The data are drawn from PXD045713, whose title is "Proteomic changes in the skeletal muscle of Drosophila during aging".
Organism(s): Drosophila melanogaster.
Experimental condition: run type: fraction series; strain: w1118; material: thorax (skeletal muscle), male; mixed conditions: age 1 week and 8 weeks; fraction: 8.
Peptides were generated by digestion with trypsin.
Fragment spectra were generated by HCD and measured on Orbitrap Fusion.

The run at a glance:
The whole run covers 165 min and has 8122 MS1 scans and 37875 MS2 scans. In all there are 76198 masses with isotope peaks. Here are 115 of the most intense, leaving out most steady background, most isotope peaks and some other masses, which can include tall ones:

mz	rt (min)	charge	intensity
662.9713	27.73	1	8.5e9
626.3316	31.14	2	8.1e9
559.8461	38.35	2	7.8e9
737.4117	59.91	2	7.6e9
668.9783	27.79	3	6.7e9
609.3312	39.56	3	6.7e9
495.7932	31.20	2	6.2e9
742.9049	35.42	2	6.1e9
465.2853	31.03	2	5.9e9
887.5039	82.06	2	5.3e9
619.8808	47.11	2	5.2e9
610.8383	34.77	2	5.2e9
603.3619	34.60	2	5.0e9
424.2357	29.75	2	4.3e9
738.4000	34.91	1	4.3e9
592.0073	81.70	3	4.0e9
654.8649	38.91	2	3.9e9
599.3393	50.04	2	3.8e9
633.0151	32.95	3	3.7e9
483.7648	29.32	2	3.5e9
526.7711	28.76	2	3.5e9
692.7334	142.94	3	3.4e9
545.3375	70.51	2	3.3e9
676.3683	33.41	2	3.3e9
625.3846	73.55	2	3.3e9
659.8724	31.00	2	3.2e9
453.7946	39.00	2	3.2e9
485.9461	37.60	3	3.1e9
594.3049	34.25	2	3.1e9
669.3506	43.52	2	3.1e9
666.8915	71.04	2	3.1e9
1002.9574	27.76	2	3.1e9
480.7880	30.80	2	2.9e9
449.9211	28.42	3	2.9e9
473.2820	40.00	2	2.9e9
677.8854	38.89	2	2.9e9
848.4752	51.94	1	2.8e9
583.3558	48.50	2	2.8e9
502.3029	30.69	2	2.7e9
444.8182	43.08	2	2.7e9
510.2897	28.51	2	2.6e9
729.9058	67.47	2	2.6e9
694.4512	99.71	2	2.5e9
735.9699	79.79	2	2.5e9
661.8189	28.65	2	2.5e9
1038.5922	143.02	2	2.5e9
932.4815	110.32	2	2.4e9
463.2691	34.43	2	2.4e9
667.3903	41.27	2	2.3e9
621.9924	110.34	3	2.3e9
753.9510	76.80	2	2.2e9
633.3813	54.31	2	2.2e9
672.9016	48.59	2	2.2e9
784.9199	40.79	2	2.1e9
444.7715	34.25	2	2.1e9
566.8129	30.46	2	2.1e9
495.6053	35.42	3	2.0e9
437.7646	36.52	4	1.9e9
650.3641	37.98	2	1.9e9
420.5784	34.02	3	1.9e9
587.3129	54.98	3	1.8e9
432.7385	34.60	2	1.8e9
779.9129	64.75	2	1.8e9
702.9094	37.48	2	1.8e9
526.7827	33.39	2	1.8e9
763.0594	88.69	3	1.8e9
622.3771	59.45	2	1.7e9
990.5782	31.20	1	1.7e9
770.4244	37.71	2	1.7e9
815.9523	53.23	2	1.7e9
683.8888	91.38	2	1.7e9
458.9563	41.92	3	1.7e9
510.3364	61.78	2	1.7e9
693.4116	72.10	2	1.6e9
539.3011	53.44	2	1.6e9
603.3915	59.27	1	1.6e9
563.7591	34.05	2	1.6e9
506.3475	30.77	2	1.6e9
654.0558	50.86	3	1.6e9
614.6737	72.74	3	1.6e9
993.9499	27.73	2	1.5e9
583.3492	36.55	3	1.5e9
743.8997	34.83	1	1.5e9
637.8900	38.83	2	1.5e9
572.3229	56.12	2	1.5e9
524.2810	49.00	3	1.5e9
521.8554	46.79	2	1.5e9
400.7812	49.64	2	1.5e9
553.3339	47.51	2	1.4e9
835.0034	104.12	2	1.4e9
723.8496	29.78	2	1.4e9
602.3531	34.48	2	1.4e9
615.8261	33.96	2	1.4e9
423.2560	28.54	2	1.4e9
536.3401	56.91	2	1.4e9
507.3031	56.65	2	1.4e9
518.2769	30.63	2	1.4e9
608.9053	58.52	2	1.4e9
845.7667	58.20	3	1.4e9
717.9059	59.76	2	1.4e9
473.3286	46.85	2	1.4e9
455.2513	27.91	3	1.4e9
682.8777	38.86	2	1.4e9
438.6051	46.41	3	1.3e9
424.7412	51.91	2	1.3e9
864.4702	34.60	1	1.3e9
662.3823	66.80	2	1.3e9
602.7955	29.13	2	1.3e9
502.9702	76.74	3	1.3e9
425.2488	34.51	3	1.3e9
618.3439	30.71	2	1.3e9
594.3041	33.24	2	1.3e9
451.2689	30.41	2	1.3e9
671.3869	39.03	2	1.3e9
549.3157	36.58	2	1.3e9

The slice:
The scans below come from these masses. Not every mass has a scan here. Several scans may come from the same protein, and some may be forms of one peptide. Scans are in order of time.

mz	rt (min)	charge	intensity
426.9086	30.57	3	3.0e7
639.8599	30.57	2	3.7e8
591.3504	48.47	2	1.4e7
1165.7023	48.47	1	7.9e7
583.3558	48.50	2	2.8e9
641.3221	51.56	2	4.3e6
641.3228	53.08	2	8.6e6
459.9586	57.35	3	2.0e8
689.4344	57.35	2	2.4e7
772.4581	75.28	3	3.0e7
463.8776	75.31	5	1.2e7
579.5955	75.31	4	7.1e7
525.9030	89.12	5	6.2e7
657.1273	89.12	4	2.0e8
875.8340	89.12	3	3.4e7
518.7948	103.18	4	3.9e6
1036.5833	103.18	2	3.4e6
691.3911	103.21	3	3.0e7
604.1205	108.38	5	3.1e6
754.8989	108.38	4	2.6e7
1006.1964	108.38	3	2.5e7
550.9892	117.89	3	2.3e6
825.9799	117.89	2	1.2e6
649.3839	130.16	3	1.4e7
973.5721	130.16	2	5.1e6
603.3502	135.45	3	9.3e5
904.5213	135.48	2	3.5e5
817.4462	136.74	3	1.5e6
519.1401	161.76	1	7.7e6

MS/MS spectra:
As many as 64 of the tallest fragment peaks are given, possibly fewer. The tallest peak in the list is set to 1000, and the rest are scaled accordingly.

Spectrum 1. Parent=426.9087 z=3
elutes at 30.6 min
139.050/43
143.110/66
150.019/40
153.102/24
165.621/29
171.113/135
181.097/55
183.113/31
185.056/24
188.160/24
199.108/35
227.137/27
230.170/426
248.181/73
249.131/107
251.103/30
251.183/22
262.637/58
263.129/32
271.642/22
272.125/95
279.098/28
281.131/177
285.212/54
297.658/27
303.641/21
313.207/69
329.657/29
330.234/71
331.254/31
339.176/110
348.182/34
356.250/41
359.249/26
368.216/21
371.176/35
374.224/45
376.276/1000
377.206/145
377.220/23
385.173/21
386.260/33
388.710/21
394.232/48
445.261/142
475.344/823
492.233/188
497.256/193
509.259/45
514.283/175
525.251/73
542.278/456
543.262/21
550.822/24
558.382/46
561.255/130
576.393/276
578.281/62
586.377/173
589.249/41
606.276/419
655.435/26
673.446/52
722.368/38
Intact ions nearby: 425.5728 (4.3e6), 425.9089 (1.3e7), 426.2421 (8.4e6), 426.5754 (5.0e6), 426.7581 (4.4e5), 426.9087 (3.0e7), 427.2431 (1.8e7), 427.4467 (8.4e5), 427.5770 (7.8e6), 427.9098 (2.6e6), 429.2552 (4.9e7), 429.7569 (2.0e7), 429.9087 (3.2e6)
Potential peptides:
1) [TMT6plex]-M[Oxidation]DNPTVK[TMT6plex]	0.99
Peak assignments: y1 376.276, y2 475.344, y3 576.393, y4 673.446, b1 377.206, b2 492.233, b3 606.276, y1-NH3 359.249, y3-H2O 558.382, y4-H2O 655.435, b3-CH4SO 542.278, b3-NH3 589.249, a3 578.281, int PT-CO 171.113, int PT-H2O 181.097, int PT 199.108, cleaved tag 230.170

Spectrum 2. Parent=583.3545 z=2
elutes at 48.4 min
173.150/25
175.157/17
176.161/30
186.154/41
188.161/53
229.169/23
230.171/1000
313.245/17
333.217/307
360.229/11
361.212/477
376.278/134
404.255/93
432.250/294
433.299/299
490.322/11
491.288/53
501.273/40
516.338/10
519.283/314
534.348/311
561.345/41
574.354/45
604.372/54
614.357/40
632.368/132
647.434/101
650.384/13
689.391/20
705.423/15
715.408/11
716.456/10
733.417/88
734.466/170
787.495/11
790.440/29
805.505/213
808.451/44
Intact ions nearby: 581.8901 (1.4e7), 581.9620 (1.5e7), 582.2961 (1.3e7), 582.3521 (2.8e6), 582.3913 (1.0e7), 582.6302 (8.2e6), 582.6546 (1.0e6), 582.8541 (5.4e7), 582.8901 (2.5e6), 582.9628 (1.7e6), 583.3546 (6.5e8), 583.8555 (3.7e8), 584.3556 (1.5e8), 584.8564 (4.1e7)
Potential peptides:
1) [TMT6plex]-MASLTGK[TMT6plex]	0.99
Peak assignments: y1 376.278, y2 433.299, y3 534.348, y4 647.434, y5 734.466, y6 805.505, b1 361.212, b2 432.250, b3 519.283, b4 632.368, b5 733.417, b6 790.440, y3-H2O 516.338, y5-H2O 716.456, y6-H2O 787.495, b3-H2O 501.273, b4-H2O 614.357, b5-H2O 715.408, a1 333.217, a2 404.255, a3 491.288, a4 604.372, a5 705.423, p-H2O^2 574.354, cleaved tag 230.171

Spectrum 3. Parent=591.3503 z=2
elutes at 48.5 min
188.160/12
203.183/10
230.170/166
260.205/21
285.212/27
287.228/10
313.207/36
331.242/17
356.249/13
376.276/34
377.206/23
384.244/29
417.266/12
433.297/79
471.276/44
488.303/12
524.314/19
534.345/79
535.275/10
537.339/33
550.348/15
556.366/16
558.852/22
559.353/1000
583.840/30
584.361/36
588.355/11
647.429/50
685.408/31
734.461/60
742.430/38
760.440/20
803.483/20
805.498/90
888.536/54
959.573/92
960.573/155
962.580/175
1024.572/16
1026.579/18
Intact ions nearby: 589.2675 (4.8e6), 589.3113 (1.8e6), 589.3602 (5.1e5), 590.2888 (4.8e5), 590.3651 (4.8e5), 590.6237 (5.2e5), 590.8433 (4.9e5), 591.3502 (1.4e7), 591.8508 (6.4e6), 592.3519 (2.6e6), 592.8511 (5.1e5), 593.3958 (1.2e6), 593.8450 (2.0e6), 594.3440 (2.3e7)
Relative to scan 2, the neutral mass is about 15.99 Da heavier. Recurring here: scan 2's y1, y2, y3, y4, y5 and y6. Shifted by that mass: scan 2's b1 to 377.206, b3 to 535.275.
Potential peptides:
1) [TMT6plex]-M[Oxidation]ASLTGK[TMT6plex]	0.99
Peak assignments: y1 376.276, y2 433.297, y3 534.345, y4 647.429, y5 734.461, y6 805.498, b1 377.206, b3 535.275, b2-CH4SO 384.244, b3-CH4SO 471.276, b4-CH4SO 584.361, b5-CH4SO 685.408, b6-CH4SO 742.430, p-CH4SO^2 559.353, cleaved tag 230.170

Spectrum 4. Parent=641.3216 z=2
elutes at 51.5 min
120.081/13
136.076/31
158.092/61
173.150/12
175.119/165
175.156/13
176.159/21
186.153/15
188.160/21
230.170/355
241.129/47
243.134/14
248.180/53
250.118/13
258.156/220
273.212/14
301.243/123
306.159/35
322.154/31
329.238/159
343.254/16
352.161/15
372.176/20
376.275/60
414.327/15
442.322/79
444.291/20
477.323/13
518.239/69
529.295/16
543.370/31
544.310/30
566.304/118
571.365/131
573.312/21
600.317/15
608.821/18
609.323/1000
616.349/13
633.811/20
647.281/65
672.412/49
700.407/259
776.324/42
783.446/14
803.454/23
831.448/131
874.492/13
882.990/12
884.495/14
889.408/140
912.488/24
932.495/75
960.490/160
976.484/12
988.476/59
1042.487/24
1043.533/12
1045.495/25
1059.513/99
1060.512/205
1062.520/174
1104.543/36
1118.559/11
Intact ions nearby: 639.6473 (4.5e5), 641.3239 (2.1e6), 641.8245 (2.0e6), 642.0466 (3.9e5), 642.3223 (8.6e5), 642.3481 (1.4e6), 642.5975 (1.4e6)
Potential peptides:
1) [TMT6plex]-VLEEMEM[Oxidation]R	0.85
2) [TMT6plex]-VLEEM[Oxidation]EMR	0.15
Peak assignments (best match): y1 175.119, y2 322.154, b1 329.238, b2 442.322, b3 571.365, b4 700.407, b5 831.448, b6 960.490, y1-NH3 158.092, y2-CH4SO 258.156, y4-CH4SO 518.239, y5-CH4SO 647.281, y6-CH4SO 776.324, y7-CH4SO 889.408, b7-CH4SO 1043.533, a1 301.243, a2 414.327, a3 543.370, a4 672.412, a5 803.454, a6 932.495, p-CH4SO^2 609.323, int LEE 372.176, cleaved tag 230.170

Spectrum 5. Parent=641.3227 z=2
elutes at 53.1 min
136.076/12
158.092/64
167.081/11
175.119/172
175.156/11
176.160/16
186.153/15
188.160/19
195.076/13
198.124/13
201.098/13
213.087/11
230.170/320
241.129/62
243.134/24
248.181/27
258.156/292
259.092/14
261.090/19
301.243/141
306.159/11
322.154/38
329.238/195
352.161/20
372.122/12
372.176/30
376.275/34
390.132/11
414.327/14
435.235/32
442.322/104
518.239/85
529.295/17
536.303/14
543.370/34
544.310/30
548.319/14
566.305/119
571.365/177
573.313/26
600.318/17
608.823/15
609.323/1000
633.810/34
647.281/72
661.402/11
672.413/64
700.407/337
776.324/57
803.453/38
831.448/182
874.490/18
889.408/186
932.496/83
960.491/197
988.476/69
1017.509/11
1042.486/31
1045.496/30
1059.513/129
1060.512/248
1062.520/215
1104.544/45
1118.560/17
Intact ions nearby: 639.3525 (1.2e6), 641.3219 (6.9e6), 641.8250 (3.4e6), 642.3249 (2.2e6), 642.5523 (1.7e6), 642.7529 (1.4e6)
Same precursor as scan 4, but 2 min later. Recurring here: scan 4's b1, b2, b3, b4, b5, b6, y1 and y2.
Potential peptides:
1) [TMT6plex]-VLEEMEM[Oxidation]R	0.95
Peak assignments: y1 175.119, y2 322.154, b1 329.238, b2 442.322, b3 571.365, b4 700.407, b5 831.448, b6 960.491, y1-NH3 158.092, y2-CH4SO 258.156, y4-CH4SO 518.239, y5-CH4SO 647.281, y6-CH4SO 776.324, y7-CH4SO 889.408, a1 301.243, a2 414.327, a3 543.370, a4 672.413, a5 803.453, a6 932.496, p-CH4SO^2 609.323, int EEM-H2O 372.122, int LEE 372.176, int EEM 390.132, cleaved tag 230.170

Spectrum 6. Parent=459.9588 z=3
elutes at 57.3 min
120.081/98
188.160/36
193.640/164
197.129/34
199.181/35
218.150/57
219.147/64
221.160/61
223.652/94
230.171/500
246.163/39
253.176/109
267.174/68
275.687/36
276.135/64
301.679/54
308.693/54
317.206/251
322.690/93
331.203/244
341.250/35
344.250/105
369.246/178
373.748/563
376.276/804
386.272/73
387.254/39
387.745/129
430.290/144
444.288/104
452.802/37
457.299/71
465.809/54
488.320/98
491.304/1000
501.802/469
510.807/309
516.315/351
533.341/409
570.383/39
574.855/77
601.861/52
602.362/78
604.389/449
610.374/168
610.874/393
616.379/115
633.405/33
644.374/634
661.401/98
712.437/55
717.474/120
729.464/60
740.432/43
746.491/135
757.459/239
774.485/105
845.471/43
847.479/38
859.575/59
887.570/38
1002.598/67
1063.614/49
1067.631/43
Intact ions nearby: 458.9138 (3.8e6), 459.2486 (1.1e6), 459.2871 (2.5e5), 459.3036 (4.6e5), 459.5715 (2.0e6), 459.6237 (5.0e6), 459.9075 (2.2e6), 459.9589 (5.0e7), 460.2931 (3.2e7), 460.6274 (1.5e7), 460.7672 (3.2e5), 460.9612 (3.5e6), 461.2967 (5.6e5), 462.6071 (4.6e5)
Potential peptides:
1) [TMT6plex]-RFQLIDK[TMT6plex]	0.99
Peak assignments: y1 376.276, y2 491.304, y3 604.389, y4 717.474, b1 386.272, b1^2 193.640, b2 533.341, b2^2 267.174, b3 661.401, b3^2 331.203, b4 774.485, b4^2 387.745, b5 887.570, b5^2 444.288, b6 1002.598, b6^2 501.802, b2-NH3 516.315, b3-NH3 644.374, b3-NH3^2 322.690, b4-NH3 757.459, a3 633.405, a4 746.491, a5 859.575, int FQ 276.135, F immonium 120.081, cleaved tag 230.171

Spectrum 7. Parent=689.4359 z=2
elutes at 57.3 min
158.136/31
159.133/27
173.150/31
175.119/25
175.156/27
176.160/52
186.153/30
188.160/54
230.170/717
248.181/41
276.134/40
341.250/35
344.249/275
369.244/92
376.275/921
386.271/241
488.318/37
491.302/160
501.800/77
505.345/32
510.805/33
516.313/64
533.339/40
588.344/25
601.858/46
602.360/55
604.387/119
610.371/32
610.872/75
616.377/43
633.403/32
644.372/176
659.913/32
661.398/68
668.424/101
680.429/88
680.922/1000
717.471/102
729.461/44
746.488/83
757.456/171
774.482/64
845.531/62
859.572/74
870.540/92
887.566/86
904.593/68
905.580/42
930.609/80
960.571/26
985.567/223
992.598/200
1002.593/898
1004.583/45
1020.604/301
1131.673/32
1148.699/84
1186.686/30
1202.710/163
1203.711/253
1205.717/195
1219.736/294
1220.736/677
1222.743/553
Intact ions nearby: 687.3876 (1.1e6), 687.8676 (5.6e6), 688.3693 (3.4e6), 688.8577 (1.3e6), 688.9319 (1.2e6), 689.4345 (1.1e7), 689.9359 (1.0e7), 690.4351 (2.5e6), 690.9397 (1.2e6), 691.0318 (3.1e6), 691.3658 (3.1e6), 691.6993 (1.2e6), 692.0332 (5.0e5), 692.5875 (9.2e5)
The same neutral mass as scan 6, in a different charge state and at about the same time. Recurring here: that scan's b4, b5, b6, b6^2, y1, y2, y3 and y4.
Potential peptides:
1) [TMT6plex]-RFQLIDK[TMT6plex]	0.99
Peak assignments: y1 376.275, y2 491.302, y3 604.387, y4 717.471, y5 845.531, y6 992.598, b1 386.271, b2 533.339, b3 661.398, b4 774.482, b5 887.566, b6 1002.593, b6^2 501.800, b2-NH3 516.313, b3-NH3 644.372, b4-NH3 757.456, b5-NH3 870.540, b6-NH3 985.567, a2 505.345, a3 633.403, a4 746.488, a5 859.572, p-H2O^2 680.429, p-NH3^2 680.922, int FQ 276.134, cleaved tag 230.170

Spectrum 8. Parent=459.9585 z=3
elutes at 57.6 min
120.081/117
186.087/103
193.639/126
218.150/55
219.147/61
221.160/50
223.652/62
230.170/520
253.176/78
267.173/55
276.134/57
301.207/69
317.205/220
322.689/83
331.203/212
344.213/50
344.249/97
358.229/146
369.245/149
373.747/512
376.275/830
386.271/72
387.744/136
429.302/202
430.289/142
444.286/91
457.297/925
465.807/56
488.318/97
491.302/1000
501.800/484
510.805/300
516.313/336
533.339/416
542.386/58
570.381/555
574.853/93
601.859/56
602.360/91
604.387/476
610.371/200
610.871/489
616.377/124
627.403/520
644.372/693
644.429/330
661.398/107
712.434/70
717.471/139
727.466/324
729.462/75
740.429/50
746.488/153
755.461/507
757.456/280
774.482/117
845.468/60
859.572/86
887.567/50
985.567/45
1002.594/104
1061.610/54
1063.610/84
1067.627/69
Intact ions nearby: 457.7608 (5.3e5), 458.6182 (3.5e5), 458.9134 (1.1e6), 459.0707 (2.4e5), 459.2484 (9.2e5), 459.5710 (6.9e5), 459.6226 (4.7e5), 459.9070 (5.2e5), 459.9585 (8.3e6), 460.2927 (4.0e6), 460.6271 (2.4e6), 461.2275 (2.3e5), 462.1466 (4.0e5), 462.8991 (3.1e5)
Same precursor as scan 6 and at about the same time. The peaks in common include that scan's b5, b5^2, b6, b6^2, y1, y2, y3 and y4.
Potential peptides:
1) [TMT6plex]-RFQLIDK[TMT6plex]	0.99
Peak assignments: y1 376.275, y2 491.302, y3 604.387, y4 717.471, b1 386.271, b1^2 193.639, b2 533.339, b2^2 267.173, b3 661.398, b3^2 331.203, b4 774.482, b4^2 387.744, b5 887.567, b5^2 444.286, b6 1002.594, b6^2 501.800, b2-NH3 516.313, b3-NH3 644.372, b3-NH3^2 322.689, b4-NH3 757.456, b6-NH3 985.567, a4 746.488, a5 859.572, int FQ 276.134, F immonium 120.081, cleaved tag 230.170

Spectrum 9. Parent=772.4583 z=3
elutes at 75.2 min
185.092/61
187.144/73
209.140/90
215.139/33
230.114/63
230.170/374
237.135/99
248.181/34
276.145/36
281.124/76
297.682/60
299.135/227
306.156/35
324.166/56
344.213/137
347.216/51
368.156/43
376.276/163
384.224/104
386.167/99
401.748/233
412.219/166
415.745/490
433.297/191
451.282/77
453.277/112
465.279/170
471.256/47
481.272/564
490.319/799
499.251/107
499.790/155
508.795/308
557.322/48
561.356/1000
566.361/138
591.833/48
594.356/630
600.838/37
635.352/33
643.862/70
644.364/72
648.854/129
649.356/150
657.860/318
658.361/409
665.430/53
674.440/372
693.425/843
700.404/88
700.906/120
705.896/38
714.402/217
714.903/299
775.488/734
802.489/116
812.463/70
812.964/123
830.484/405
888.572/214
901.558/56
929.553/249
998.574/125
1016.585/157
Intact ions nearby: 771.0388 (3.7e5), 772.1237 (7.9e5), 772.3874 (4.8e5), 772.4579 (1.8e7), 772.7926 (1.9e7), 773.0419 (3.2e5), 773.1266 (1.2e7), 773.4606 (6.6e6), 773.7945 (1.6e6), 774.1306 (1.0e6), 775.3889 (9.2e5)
Potential peptides:
1) [TMT6plex]-NHIVHVSPSNLITIAGGK[TMT6plex]	0.99
Peak assignments: y1 376.276, y2 433.297, y3 490.319, y4 561.356, y5 674.440, y6 775.488, y7 888.572, b1 344.213, b2 481.272, b3 594.356, b3^2 297.682, b4 693.425, b4^2 347.216, b5 830.484, b5^2 415.745, b6 929.553, b6^2 465.279, b7 1016.585, b7^2 508.795, b8^2 557.322, b9^2 600.838, b10^2 657.860, b11^2 714.402, b7-H2O 998.574, b7-H2O^2 499.790, b9-H2O^2 591.833, b10-H2O^2 648.854, a2 453.277, a3 566.361, a4 665.430, a5 802.489, a6 901.558, int SP 185.092, int IT-CO 187.144, int VH-CO 209.140, int IT 215.139, int VH 237.135, int PSN-H2O 281.124, int PSN 299.135, int HVS-H2O 306.156, int HVS 324.166, int SPSN 386.167, int PSNL 412.219, cleaved tag 230.170, b10-H2O^2 iso1 649.356, b10^2 iso1 658.361, b11^2 iso1 714.903

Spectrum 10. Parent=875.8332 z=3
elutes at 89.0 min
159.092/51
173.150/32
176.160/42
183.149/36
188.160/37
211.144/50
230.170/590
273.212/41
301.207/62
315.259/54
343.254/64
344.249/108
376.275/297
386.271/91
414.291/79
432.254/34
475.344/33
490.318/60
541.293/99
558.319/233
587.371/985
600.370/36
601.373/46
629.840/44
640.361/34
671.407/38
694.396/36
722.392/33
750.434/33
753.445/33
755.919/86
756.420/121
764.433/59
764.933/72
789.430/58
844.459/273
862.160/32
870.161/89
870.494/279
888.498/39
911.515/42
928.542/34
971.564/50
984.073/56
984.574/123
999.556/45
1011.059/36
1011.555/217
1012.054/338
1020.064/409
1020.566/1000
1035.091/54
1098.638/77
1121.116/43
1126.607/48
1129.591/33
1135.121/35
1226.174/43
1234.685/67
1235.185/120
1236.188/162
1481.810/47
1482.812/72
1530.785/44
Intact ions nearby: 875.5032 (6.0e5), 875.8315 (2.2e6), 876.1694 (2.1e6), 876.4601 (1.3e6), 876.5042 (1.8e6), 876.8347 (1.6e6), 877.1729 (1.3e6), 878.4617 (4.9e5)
Potential peptides:
1) [TMT6plex]-RGDVLSAWSGIRPLVSDPNK[TMT6plex]	0.99
Peak assignments: y1 376.275, y2 490.318, y3 587.371, y5 789.430, y6 888.498, y8 1098.638, b1 386.271, b3 558.319, b7 928.542, b10^2 629.840, b12^2 764.433, b17^2 1020.064, y6-H2O 870.494, b3-NH3 541.293, b4-NH3 640.361, b5-NH3 753.445, b7-NH3 911.515, b12-NH3^2 755.919, b17-H2O^2 1011.059, b17-NH3^2 1011.555, p-NH3^3 870.161, int PL-CO 183.149, int PL 211.144, W immonium 159.092, cleaved tag 230.170, b12-NH3^2 iso1 756.420, b12^2 iso1 764.933, b17-NH3^2 iso1 1012.054

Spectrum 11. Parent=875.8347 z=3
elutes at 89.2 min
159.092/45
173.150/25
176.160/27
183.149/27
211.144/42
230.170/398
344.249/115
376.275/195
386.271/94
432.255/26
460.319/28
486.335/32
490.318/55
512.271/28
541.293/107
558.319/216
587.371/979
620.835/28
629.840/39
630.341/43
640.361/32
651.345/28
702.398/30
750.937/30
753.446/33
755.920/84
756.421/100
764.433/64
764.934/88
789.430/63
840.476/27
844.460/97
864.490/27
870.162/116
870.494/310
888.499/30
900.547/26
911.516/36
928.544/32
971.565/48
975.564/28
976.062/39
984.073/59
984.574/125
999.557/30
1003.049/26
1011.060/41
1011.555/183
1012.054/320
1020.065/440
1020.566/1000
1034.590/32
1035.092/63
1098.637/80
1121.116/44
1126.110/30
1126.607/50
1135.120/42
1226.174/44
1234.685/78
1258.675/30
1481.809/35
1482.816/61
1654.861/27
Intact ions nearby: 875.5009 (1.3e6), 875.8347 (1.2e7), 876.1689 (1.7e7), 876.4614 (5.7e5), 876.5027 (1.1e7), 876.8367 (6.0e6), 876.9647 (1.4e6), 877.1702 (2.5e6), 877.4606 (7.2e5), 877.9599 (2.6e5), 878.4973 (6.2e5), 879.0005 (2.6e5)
Same precursor as scan 10 and at about the same time. Recurring here: scan 10's b12^2, b17^2, y1, y2, y3, y5, y6 and y8.
Potential peptides:
1) [TMT6plex]-RGDVLSAWSGIRPLVSDPNK[TMT6plex]	0.99
Peak assignments: y1 376.275, y2 490.318, y3 587.371, y4 702.398, y5 789.430, y6 888.499, y8 1098.637, y17^2 1034.590, b1 386.271, b3 558.319, b7 928.544, b10 1258.675, b10^2 629.840, b12^2 764.433, b17^2 1020.065, y6-H2O 870.494, b3-NH3 541.293, b4-NH3 640.361, b5-NH3 753.446, b6-NH3 840.476, b7-NH3 911.516, b10-H2O^2 620.835, b12-NH3^2 755.920, b17-H2O^2 1011.060, b17-NH3^2 1011.555, a7 900.547, p-NH3^3 870.162, int PL-CO 183.149, int PL 211.144, int PLVSD 512.271, W immonium 159.092, cleaved tag 230.170, b10^2 iso1 630.341, b12-NH3^2 iso1 756.421, b12^2 iso1 764.934, b17-NH3^2 iso1 1012.054, b17^2 iso1 1020.566, y17^2 iso1 1035.092

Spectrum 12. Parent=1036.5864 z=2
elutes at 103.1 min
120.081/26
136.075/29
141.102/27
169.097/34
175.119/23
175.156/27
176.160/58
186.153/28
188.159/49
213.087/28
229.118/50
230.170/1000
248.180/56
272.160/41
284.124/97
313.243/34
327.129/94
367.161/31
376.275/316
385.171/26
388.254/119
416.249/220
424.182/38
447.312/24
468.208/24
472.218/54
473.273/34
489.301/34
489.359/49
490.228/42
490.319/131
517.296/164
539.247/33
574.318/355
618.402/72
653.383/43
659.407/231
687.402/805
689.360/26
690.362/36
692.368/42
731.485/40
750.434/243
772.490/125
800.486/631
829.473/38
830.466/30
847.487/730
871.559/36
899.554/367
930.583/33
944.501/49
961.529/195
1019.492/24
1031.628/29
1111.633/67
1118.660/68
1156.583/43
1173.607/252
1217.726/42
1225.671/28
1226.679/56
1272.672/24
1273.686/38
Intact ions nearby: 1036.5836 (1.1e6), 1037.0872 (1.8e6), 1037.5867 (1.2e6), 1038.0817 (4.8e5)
Potential peptides:
1) [TMT6plex]-WTGLIVPDNPPYNK[TMT6plex]	0.99
Peak assignments: y1 376.275, y2 490.319, y3 653.383, y4 750.434, y5 847.487, y6 961.529, y8 1173.607, y9 1272.672, b1 416.249, b2 517.296, b3 574.318, b4 687.402, b5 800.486, b6 899.554, b8 1111.633, b9 1225.671, y5-NH3 830.466, y6-NH3 944.501, y8-NH3 1156.583, a1 388.254, a2 489.301, a4 659.407, a5 772.490, a6 871.559, int PD 213.087, int TGL 272.160, int PDN 327.129, int PDNP 424.182, int NPPY 472.218, Y immonium 136.075, cleaved tag 230.170, y9 iso1 1273.686

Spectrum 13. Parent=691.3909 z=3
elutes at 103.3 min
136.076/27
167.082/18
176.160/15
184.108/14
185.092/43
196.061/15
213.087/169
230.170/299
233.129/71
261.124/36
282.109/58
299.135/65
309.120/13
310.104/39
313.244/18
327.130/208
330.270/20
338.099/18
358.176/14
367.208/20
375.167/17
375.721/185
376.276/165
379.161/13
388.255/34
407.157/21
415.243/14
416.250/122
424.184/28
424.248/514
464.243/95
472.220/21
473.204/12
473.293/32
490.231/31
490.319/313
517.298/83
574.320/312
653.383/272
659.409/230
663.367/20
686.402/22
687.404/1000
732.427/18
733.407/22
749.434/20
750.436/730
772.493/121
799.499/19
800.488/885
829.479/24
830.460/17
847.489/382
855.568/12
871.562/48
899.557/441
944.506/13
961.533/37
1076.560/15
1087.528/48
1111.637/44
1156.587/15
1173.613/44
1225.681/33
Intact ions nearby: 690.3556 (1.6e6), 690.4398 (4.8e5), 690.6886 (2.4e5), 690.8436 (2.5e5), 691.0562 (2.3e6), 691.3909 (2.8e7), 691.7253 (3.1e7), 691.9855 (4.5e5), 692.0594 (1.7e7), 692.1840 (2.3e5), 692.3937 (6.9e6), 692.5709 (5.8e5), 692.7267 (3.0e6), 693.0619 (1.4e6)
Same neutral mass as scan 12, at another charge and at about the same time. Shared peaks include scan 12's b9, y1, y2, y3, y4, y5, y6 and y8.
Potential peptides:
1) [TMT6plex]-WTGLIVPDNPPYNK[TMT6plex]	0.99
Peak assignments: y1 376.276, y2 490.319, y3 653.383, y4 750.436, y4^2 375.721, y5 847.489, y5^2 424.248, y6 961.533, y7 1076.560, y8 1173.613, b1 416.250, b2 517.298, b3 574.320, b4 687.404, b5 800.488, b6 899.557, b8 1111.637, b9 1225.681, y2-NH3 473.293, y4-H2O 732.427, y4-NH3 733.407, y4-NH3^2 367.208, y5-NH3 830.460, y6-NH3 944.506, y8-NH3 1156.587, a1 388.255, a4 659.409, a5 772.493, a6 871.562, int PD-CO 185.092, int PD 213.087, int PY-CO 233.129, int PY 261.124, int PDN 327.130, int PPY 358.176, int PYN 375.167, int PDNP 424.184, int NPPY 472.220, Y immonium 136.076, cleaved tag 230.170

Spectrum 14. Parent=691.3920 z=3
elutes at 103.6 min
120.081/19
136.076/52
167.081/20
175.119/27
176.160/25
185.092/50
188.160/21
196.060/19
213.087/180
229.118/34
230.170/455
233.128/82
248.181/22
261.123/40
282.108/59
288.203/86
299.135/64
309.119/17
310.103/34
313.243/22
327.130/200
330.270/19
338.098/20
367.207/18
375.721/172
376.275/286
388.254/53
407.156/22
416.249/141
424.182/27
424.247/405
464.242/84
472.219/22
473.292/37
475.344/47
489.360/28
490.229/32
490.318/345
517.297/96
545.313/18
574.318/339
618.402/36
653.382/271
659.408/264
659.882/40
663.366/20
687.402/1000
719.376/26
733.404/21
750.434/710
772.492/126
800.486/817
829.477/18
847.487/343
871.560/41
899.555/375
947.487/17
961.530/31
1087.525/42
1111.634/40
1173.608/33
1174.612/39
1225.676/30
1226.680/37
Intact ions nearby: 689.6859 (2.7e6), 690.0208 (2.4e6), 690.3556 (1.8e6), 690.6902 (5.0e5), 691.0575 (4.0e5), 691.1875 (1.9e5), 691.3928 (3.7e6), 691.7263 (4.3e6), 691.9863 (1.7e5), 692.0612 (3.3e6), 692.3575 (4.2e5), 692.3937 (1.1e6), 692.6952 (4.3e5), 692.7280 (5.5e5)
Same precursor as scan 13 and at about the same time. Recurring here: scan 13's y2, y3, y4, y4^2, y5, y5^2, y6 and y8.
Potential peptides:
1) [TMT6plex]-WTGLIVPDNPPYNK[TMT6plex]	0.99
Peak assignments: y1 376.275, y2 490.318, y3 653.382, y4 750.434, y4^2 375.721, y5 847.487, y5^2 424.247, y6 961.530, y8 1173.608, b1 416.249, b2 517.297, b3 574.318, b4 687.402, b5 800.486, b6 899.555, b8 1111.634, b9 1225.676, y2-NH3 473.292, y4-NH3 733.404, y4-NH3^2 367.207, a1 388.254, a4 659.408, a5 772.492, a6 871.560, int PD-CO 185.092, int PD 213.087, int PY-CO 233.128, int PY 261.123, int PDN 327.130, int PDNP 424.182, int NPPY 472.219, Y immonium 136.076, cleaved tag 230.170, y8 iso1 1174.612, b9 iso1 1226.680

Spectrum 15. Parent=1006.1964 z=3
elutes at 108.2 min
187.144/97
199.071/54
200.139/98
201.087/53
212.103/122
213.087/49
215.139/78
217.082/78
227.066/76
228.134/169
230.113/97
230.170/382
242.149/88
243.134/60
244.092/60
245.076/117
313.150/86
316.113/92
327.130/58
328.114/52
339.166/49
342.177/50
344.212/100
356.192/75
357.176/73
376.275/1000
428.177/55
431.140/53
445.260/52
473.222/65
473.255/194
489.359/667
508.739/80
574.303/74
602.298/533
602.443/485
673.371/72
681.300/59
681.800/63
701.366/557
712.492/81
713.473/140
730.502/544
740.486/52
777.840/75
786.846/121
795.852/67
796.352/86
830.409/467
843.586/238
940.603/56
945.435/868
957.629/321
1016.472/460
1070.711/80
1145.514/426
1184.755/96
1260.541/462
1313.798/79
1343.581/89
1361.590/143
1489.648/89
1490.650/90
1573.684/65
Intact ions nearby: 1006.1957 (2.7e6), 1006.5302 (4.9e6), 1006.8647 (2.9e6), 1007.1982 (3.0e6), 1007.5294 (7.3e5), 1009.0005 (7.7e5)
Potential peptides:
1) [TMT6plex]-NEEVEDAEDTQTLENLNIQLIK[TMT6plex]	0.99
Peak assignments: y1 376.275, y2 489.359, y3 602.443, y4 730.502, y5 843.586, y6 957.629, y7 1070.711, y8 1184.755, y9 1313.798, b1 344.212, b2 473.255, b3 602.298, b4 701.366, b5 830.409, b6 945.435, b7 1016.472, b8 1145.514, b9 1260.541, b10 1361.590, b11 1489.648, y4-H2O 712.492, y4-NH3 713.473, y6-NH3 940.603, b10-H2O 1343.581, a2 445.260, a3 574.303, a4 673.371, int TL-CO 187.144, int DT-H2O 199.071, int NL-CO 200.139, int AE 201.087, int TQ-H2O 212.103, int TL 215.139, int DT 217.082, int ED-H2O 227.066, int NL 228.134, int TQ 230.113, int IQ 242.149, int LE 243.134, int EN 244.092, int ED 245.076, int EDA 316.113, int LEN-H2O 339.166, int NLN 342.177, int NIQ 356.192, int LEN 357.176, int DAED 431.140, cleaved tag 230.170, b11 iso1 1490.650

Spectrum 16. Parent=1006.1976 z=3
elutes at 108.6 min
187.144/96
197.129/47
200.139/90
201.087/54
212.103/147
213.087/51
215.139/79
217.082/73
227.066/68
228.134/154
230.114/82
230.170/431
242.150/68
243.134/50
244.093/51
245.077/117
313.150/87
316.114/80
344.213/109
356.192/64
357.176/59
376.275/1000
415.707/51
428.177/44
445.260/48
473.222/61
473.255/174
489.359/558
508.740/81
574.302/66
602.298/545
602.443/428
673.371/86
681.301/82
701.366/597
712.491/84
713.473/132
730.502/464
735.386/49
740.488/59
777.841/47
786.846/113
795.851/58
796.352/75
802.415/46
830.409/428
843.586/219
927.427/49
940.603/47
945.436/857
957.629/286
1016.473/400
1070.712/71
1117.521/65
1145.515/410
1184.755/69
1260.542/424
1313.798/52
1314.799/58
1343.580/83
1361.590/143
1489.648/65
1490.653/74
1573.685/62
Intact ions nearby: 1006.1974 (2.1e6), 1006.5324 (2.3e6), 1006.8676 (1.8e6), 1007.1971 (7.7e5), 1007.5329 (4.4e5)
The same precursor as scan 15 and at about the same time. The peaks in common include that scan's y2, y3, y4, y5, y6, y7, y8 and y9.
Potential peptides:
1) [TMT6plex]-NEEVEDAEDTQTLENLNIQLIK[TMT6plex]	0.99
Peak assignments: y1 376.275, y2 489.359, y3 602.443, y4 730.502, y5 843.586, y6 957.629, y7 1070.712, y8 1184.755, y9 1313.798, b1 344.213, b2 473.255, b3 602.298, b4 701.366, b5 830.409, b6 945.436, b7 1016.473, b8 1145.515, b9 1260.542, b10 1361.590, b11 1489.648, y4-H2O 712.491, y4-NH3 713.473, y6-NH3 940.603, b6-H2O 927.427, b10-H2O 1343.580, a2 445.260, a3 574.302, a4 673.371, a5 802.415, a8 1117.521, int TL-CO 187.144, int TL-H2O 197.129, int NL-CO 200.139, int AE 201.087, int TQ-H2O 212.103, int TL 215.139, int DT 217.082, int ED-H2O 227.066, int NL 228.134, int TQ 230.114, int IQ 242.150, int LE 243.134, int EN 244.093, int ED 245.077, int EDA 316.114, int NIQ 356.192, int LEN 357.176, cleaved tag 230.170, y9 iso1 1314.799, b11 iso1 1490.653

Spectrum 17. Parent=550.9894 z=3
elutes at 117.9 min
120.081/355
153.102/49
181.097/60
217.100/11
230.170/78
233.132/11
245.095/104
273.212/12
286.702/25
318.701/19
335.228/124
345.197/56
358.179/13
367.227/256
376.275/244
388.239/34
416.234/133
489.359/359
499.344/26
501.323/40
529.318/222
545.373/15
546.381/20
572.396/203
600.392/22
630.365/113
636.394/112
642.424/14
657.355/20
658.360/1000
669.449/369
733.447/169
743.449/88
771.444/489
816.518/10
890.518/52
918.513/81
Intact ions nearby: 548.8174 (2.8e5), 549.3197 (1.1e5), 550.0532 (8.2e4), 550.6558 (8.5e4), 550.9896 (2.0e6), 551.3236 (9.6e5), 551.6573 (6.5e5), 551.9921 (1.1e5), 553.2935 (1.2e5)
Potential peptides:
1) [TMT6plex]-DALELFPM[Oxidation]LK[TMT6plex]	0.99
Peak assignments: y1 376.275, y2 489.359, y3 636.394, y3^2 318.701, y4 733.447, y4^2 367.227, b1 345.197, b2 416.234, b3 529.318, b4 658.360, b5 771.444, b6 918.513, y3-CH4SO 572.396, y3-CH4SO^2 286.702, y4-CH4SO 669.449, y4-CH4SO^2 335.228, y5-CH4SO 816.518, a2 388.239, a3 501.323, a4 630.365, a5 743.449, a6 890.518, int PM[Oxidation]-CO 217.100, int PM[Oxidation] 245.095, int PM[Oxidation]L 358.179, F immonium 120.081, cleaved tag 230.170

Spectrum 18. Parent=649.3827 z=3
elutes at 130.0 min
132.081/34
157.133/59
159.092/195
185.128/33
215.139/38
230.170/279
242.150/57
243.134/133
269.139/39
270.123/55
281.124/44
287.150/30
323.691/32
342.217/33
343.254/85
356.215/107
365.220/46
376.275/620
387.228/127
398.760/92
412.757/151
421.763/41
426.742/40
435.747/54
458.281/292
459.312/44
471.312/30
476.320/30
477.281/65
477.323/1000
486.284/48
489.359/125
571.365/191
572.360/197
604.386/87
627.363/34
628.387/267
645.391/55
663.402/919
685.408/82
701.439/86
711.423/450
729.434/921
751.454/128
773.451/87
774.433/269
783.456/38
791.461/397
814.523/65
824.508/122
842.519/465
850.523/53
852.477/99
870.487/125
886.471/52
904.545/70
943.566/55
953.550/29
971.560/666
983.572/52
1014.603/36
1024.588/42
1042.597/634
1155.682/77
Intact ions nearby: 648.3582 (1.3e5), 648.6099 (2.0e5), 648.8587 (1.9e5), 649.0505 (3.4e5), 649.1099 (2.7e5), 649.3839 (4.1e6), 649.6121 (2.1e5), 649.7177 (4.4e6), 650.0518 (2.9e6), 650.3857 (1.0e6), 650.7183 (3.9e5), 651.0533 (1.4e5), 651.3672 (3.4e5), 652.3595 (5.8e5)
Potential peptides:
1) [TMT6plex]-LDLGTLEAIQWTK[TMT6plex]	0.99
Peak assignments: y1 376.275, y2 477.323, y3 663.402, y4 791.461, y5 904.545, b1 343.254, b2 458.281, b3 571.365, b4 628.387, b5 729.434, b6 842.519, b7 971.560, b8 1042.597, b9 1155.682, y2-H2O 459.312, y3-H2O 645.391, y3-NH3^2 323.691, y4-H2O 773.451, y4-NH3 774.433, y4-H2O^2 387.228, b5-H2O 711.423, b6-H2O 824.508, b7-H2O 953.550, b8-H2O 1024.588, a5 701.439, a6 814.523, a7 943.566, a8 1014.603, int AI-CO 157.133, int AI 185.128, int TL 215.139, int IQ 242.150, int LE 243.134, W immonium 159.092, cleaved tag 230.170

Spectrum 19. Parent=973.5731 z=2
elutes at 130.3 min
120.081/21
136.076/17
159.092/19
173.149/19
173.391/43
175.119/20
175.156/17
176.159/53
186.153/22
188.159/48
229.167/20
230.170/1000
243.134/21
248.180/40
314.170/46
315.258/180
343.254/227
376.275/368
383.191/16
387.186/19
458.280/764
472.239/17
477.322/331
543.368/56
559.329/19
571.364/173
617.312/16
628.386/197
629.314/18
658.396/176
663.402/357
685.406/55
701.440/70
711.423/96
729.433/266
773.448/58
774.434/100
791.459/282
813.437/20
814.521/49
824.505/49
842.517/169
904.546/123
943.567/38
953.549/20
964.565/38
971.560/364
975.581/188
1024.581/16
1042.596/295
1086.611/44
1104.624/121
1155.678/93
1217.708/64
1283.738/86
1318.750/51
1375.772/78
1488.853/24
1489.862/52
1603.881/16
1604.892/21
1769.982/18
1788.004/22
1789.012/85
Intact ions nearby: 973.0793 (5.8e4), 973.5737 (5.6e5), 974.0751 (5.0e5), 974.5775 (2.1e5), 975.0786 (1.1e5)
The same neutral mass as scan 18, in a different charge state and at about the same time. The peaks in common include scan 18's b7, b8, b9, y1, y2, y3, y4 and y5.
Potential peptides:
1) [TMT6plex]-LDLGTLEAIQWTK[TMT6plex]	0.99
Peak assignments: y1 376.275, y2 477.322, y3 663.402, y4 791.459, y5 904.546, y6 975.581, y7 1104.624, y8 1217.708, y9 1318.750, y10 1375.772, y11 1488.853, y12 1603.881, b1 343.254, b2 458.280, b3 571.364, b4 628.386, b5 729.433, b6 842.517, b7 971.560, b8 1042.596, b9 1155.678, b10 1283.738, y4-H2O 773.448, y4-NH3 774.434, y7-H2O 1086.611, b5-H2O 711.423, b6-H2O 824.505, b7-H2O 953.549, b8-H2O 1024.581, a1 315.258, a3 543.368, a5 701.440, a6 814.521, a7 943.567, p-H2O^2 964.565, int LE 243.134, int LEA 314.170, int DLGT 387.186, W immonium 159.092, cleaved tag 230.170, y12 iso1 1604.892

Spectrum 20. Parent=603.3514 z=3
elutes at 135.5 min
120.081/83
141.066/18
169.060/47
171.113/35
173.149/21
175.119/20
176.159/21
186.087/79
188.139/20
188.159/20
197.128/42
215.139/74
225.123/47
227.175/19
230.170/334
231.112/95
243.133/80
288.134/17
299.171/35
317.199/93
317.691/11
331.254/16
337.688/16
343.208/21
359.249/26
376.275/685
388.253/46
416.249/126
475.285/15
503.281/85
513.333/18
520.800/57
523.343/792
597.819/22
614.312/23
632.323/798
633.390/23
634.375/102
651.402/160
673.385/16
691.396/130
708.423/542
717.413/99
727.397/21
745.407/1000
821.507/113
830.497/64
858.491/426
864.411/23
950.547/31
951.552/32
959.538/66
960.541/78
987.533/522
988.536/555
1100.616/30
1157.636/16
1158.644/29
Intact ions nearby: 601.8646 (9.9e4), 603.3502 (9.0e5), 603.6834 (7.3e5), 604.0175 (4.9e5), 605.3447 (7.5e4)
Potential peptides:
1) [TMT6plex]-WSELLELGQFK[TMT6plex]	0.99
Peak assignments: y1 376.275, y2 523.343, y3 651.402, y4 708.423, y5 821.507, y6 950.547, b1 416.249, b2 503.281, b3 632.323, b4 745.407, b5 858.491, b6 987.533, b7 1100.616, b8 1157.636, y1-NH3 359.249, y3-H2O 633.390, y3-NH3 634.375, y3-NH3^2 317.691, y4-NH3 691.396, b3-H2O 614.312, b4-H2O 727.397, a1 388.253, a2 475.285, a4 717.413, a5 830.497, a6 959.538, int LG 171.113, int GQ 186.087, int EL-CO 215.139, int EL-H2O 225.123, int LL 227.175, int EL 243.133, int LGQ 299.171, F immonium 120.081, cleaved tag 230.170, y6 iso1 951.552, a6 iso1 960.541, b6 iso1 988.536

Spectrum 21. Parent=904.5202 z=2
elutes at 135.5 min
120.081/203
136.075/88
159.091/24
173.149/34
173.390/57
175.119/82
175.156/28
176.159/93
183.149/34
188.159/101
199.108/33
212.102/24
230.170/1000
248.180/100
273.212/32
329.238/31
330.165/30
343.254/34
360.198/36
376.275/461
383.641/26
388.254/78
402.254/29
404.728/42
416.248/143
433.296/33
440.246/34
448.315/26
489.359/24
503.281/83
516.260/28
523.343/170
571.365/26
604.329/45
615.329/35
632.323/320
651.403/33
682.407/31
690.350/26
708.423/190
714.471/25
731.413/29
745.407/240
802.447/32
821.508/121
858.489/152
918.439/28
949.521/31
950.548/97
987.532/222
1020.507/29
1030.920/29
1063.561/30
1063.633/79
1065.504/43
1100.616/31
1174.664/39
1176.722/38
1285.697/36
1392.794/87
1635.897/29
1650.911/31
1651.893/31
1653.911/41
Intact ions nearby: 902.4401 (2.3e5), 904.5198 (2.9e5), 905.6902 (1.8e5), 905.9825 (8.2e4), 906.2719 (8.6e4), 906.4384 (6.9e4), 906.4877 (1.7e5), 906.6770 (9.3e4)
Same neutral mass as scan 20, at another charge and at about the same time. Recurring here: scan 20's b6, b7, y1, y2, y3, y4, y5 and y6.
Potential peptides:
1) [TMT6plex]-WSELLELGQFK[TMT6plex]	0.99
Peak assignments: y1 376.275, y2 523.343, y3 651.403, y4 708.423, y5 821.508, y6 950.548, y7 1063.633, y8 1176.722, y10 1392.794, b1 416.248, b2 503.281, b3 632.323, b4 745.407, b5 858.489, b6 987.532, b7 1100.616, b9 1285.697, a1 388.254, a3 604.329, int SEL 330.165, F immonium 120.081, W immonium 159.091, cleaved tag 230.170

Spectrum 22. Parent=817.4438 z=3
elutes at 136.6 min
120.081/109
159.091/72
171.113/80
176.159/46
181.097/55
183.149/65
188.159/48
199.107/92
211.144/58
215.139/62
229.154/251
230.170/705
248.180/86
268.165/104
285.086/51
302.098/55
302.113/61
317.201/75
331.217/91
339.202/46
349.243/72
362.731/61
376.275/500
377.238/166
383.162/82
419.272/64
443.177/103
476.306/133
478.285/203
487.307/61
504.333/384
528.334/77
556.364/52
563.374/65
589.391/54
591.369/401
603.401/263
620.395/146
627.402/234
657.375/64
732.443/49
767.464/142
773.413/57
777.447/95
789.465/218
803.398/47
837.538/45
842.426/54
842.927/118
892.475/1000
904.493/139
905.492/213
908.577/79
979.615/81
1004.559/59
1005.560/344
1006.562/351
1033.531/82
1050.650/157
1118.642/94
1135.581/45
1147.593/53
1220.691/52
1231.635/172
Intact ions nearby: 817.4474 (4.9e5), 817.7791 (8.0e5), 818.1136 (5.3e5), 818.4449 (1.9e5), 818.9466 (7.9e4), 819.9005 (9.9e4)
Potential peptides:
1) [TMT6plex]-TFIWDLITPTEDGEVQK[TMT6plex]	0.99
Peak assignments: y1 376.275, y2 504.333, y3 603.401, y4 732.443, y5 789.465, y6 904.493, y7 1033.531, y9 1231.635, b1 331.217, b2 478.285, b3 591.369, b4 777.447, b5 892.475, b6 1005.560, b7 1118.642, y2-NH3 487.307, a3 563.374, int TP-CO 171.113, int TP-H2O 181.097, int TP 199.107, int IT 215.139, int EDG 302.098, int WD 302.113, int PTED 443.177, F immonium 120.081, W immonium 159.091, cleaved tag 230.170, b6 iso1 1006.562

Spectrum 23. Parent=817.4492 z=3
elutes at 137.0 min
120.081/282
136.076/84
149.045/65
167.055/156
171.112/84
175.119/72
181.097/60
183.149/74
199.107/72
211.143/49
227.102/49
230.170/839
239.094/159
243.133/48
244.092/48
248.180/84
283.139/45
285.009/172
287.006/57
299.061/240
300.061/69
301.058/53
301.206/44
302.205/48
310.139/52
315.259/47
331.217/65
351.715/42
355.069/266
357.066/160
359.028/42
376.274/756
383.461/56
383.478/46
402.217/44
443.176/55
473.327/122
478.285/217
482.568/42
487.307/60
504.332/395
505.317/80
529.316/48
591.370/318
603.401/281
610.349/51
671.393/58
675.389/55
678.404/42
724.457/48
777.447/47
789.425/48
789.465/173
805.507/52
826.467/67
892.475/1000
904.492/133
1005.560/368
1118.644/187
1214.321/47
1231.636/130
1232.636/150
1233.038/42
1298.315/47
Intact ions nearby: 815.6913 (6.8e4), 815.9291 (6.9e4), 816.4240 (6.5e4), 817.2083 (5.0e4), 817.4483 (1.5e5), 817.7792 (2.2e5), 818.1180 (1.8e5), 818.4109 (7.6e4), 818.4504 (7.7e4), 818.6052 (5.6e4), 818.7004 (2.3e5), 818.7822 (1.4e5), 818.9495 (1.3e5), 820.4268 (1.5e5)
The same precursor as scan 22 and at about the same time. Recurring here: that scan's b6, b7, y1, y2, y3, y5, y6 and y9.
Potential peptides:
1) [TMT6plex]-TFIWDLITPTEDGEVQK[TMT6plex]	0.99
Peak assignments: y1 376.274, y2 504.332, y3 603.401, y3^2 302.205, y5 789.465, y6 904.492, y9 1231.636, b1 331.217, b2 478.285, b3 591.370, b4 777.447, b5 892.475, b6 1005.560, b7 1118.644, y2-NH3 487.307, int TP-CO 171.112, int TP-H2O 181.097, int TP 199.107, int PTED 443.176, F immonium 120.081, cleaved tag 230.170, y9 iso1 1232.636

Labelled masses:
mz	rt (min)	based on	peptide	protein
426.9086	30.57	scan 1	[TMT6plex]-M[Oxidation]DNPTVK[TMT6plex]	Gpo1
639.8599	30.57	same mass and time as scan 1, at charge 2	[TMT6plex]-M[Oxidation]DNPTVK[TMT6plex]	Gpo1
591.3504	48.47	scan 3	[TMT6plex]-M[Oxidation]ASLTGK[TMT6plex]	Gpo1
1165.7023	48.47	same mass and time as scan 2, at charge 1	[TMT6plex]-MASLTGK[TMT6plex]	Gpo1
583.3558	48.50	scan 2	[TMT6plex]-MASLTGK[TMT6plex]	Gpo1
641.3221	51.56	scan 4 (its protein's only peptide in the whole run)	[TMT6plex]-VLEEMEM[Oxidation]R (site uncertain)	veli (rests on one peptide)
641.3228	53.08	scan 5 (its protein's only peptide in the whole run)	[TMT6plex]-VLEEMEM[Oxidation]R	veli (rests on one peptide)
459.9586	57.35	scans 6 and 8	[TMT6plex]-RFQLIDK[TMT6plex]	Gpo1
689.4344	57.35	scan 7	[TMT6plex]-RFQLIDK[TMT6plex]	Gpo1
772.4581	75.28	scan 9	[TMT6plex]-NHIVHVSPSNLITIAGGK[TMT6plex]	Gpo1
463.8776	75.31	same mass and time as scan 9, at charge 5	[TMT6plex]-NHIVHVSPSNLITIAGGK[TMT6plex]	Gpo1
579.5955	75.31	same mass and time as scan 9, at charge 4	[TMT6plex]-NHIVHVSPSNLITIAGGK[TMT6plex]	Gpo1
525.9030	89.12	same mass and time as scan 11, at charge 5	[TMT6plex]-RGDVLSAWSGIRPLVSDPNK[TMT6plex]	Gpo1
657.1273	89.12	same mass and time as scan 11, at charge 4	[TMT6plex]-RGDVLSAWSGIRPLVSDPNK[TMT6plex]	Gpo1
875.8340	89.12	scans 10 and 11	[TMT6plex]-RGDVLSAWSGIRPLVSDPNK[TMT6plex]	Gpo1
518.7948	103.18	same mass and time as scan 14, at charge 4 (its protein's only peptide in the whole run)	[TMT6plex]-WTGLIVPDNPPYNK[TMT6plex]	Ubc10 (rests on one peptide)
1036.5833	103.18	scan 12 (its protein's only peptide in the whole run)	[TMT6plex]-WTGLIVPDNPPYNK[TMT6plex]	Ubc10 (rests on one peptide)
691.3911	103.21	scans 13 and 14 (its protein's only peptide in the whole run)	[TMT6plex]-WTGLIVPDNPPYNK[TMT6plex]	Ubc10 (rests on one peptide)
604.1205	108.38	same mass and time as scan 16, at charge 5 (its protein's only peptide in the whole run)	[TMT6plex]-NEEVEDAEDTQTLENLNIQLIK[TMT6plex]	Hsc20 (rests on one peptide)
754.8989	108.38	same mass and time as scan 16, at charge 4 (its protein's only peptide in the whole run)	[TMT6plex]-NEEVEDAEDTQTLENLNIQLIK[TMT6plex]	Hsc20 (rests on one peptide)
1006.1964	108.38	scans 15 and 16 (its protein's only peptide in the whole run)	[TMT6plex]-NEEVEDAEDTQTLENLNIQLIK[TMT6plex]	Hsc20 (rests on one peptide)
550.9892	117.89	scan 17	[TMT6plex]-DALELFPM[Oxidation]LK[TMT6plex]	Gpo1
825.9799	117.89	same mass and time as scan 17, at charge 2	[TMT6plex]-DALELFPM[Oxidation]LK[TMT6plex]	Gpo1
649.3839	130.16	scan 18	[TMT6plex]-LDLGTLEAIQWTK[TMT6plex]	Adh
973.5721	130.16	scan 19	[TMT6plex]-LDLGTLEAIQWTK[TMT6plex]	Adh
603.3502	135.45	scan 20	[TMT6plex]-WSELLELGQFK[TMT6plex]	kis
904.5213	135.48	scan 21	[TMT6plex]-WSELLELGQFK[TMT6plex]	kis
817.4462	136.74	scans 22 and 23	[TMT6plex]-TFIWDLITPTEDGEVQK[TMT6plex]	kis
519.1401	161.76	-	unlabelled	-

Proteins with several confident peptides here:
- Scans 1, 2, 3, 6, 7, 8, 9, 10, 11 and 17: 6 peptides of Glycerol-3-phosphate dehydrogenase (Gpo1, Q7K569). These scans cover residues 193-202, 293-299, 384-403, 412-429, 506-512 and 625-631 of its 724 residues.
- Scans 20, 21, 22 and 23: 2 peptides of Kismet, isoform C (kis, B7Z002). These scans cover residues 2714-2724 and 2755-2771 of its 5517 residues.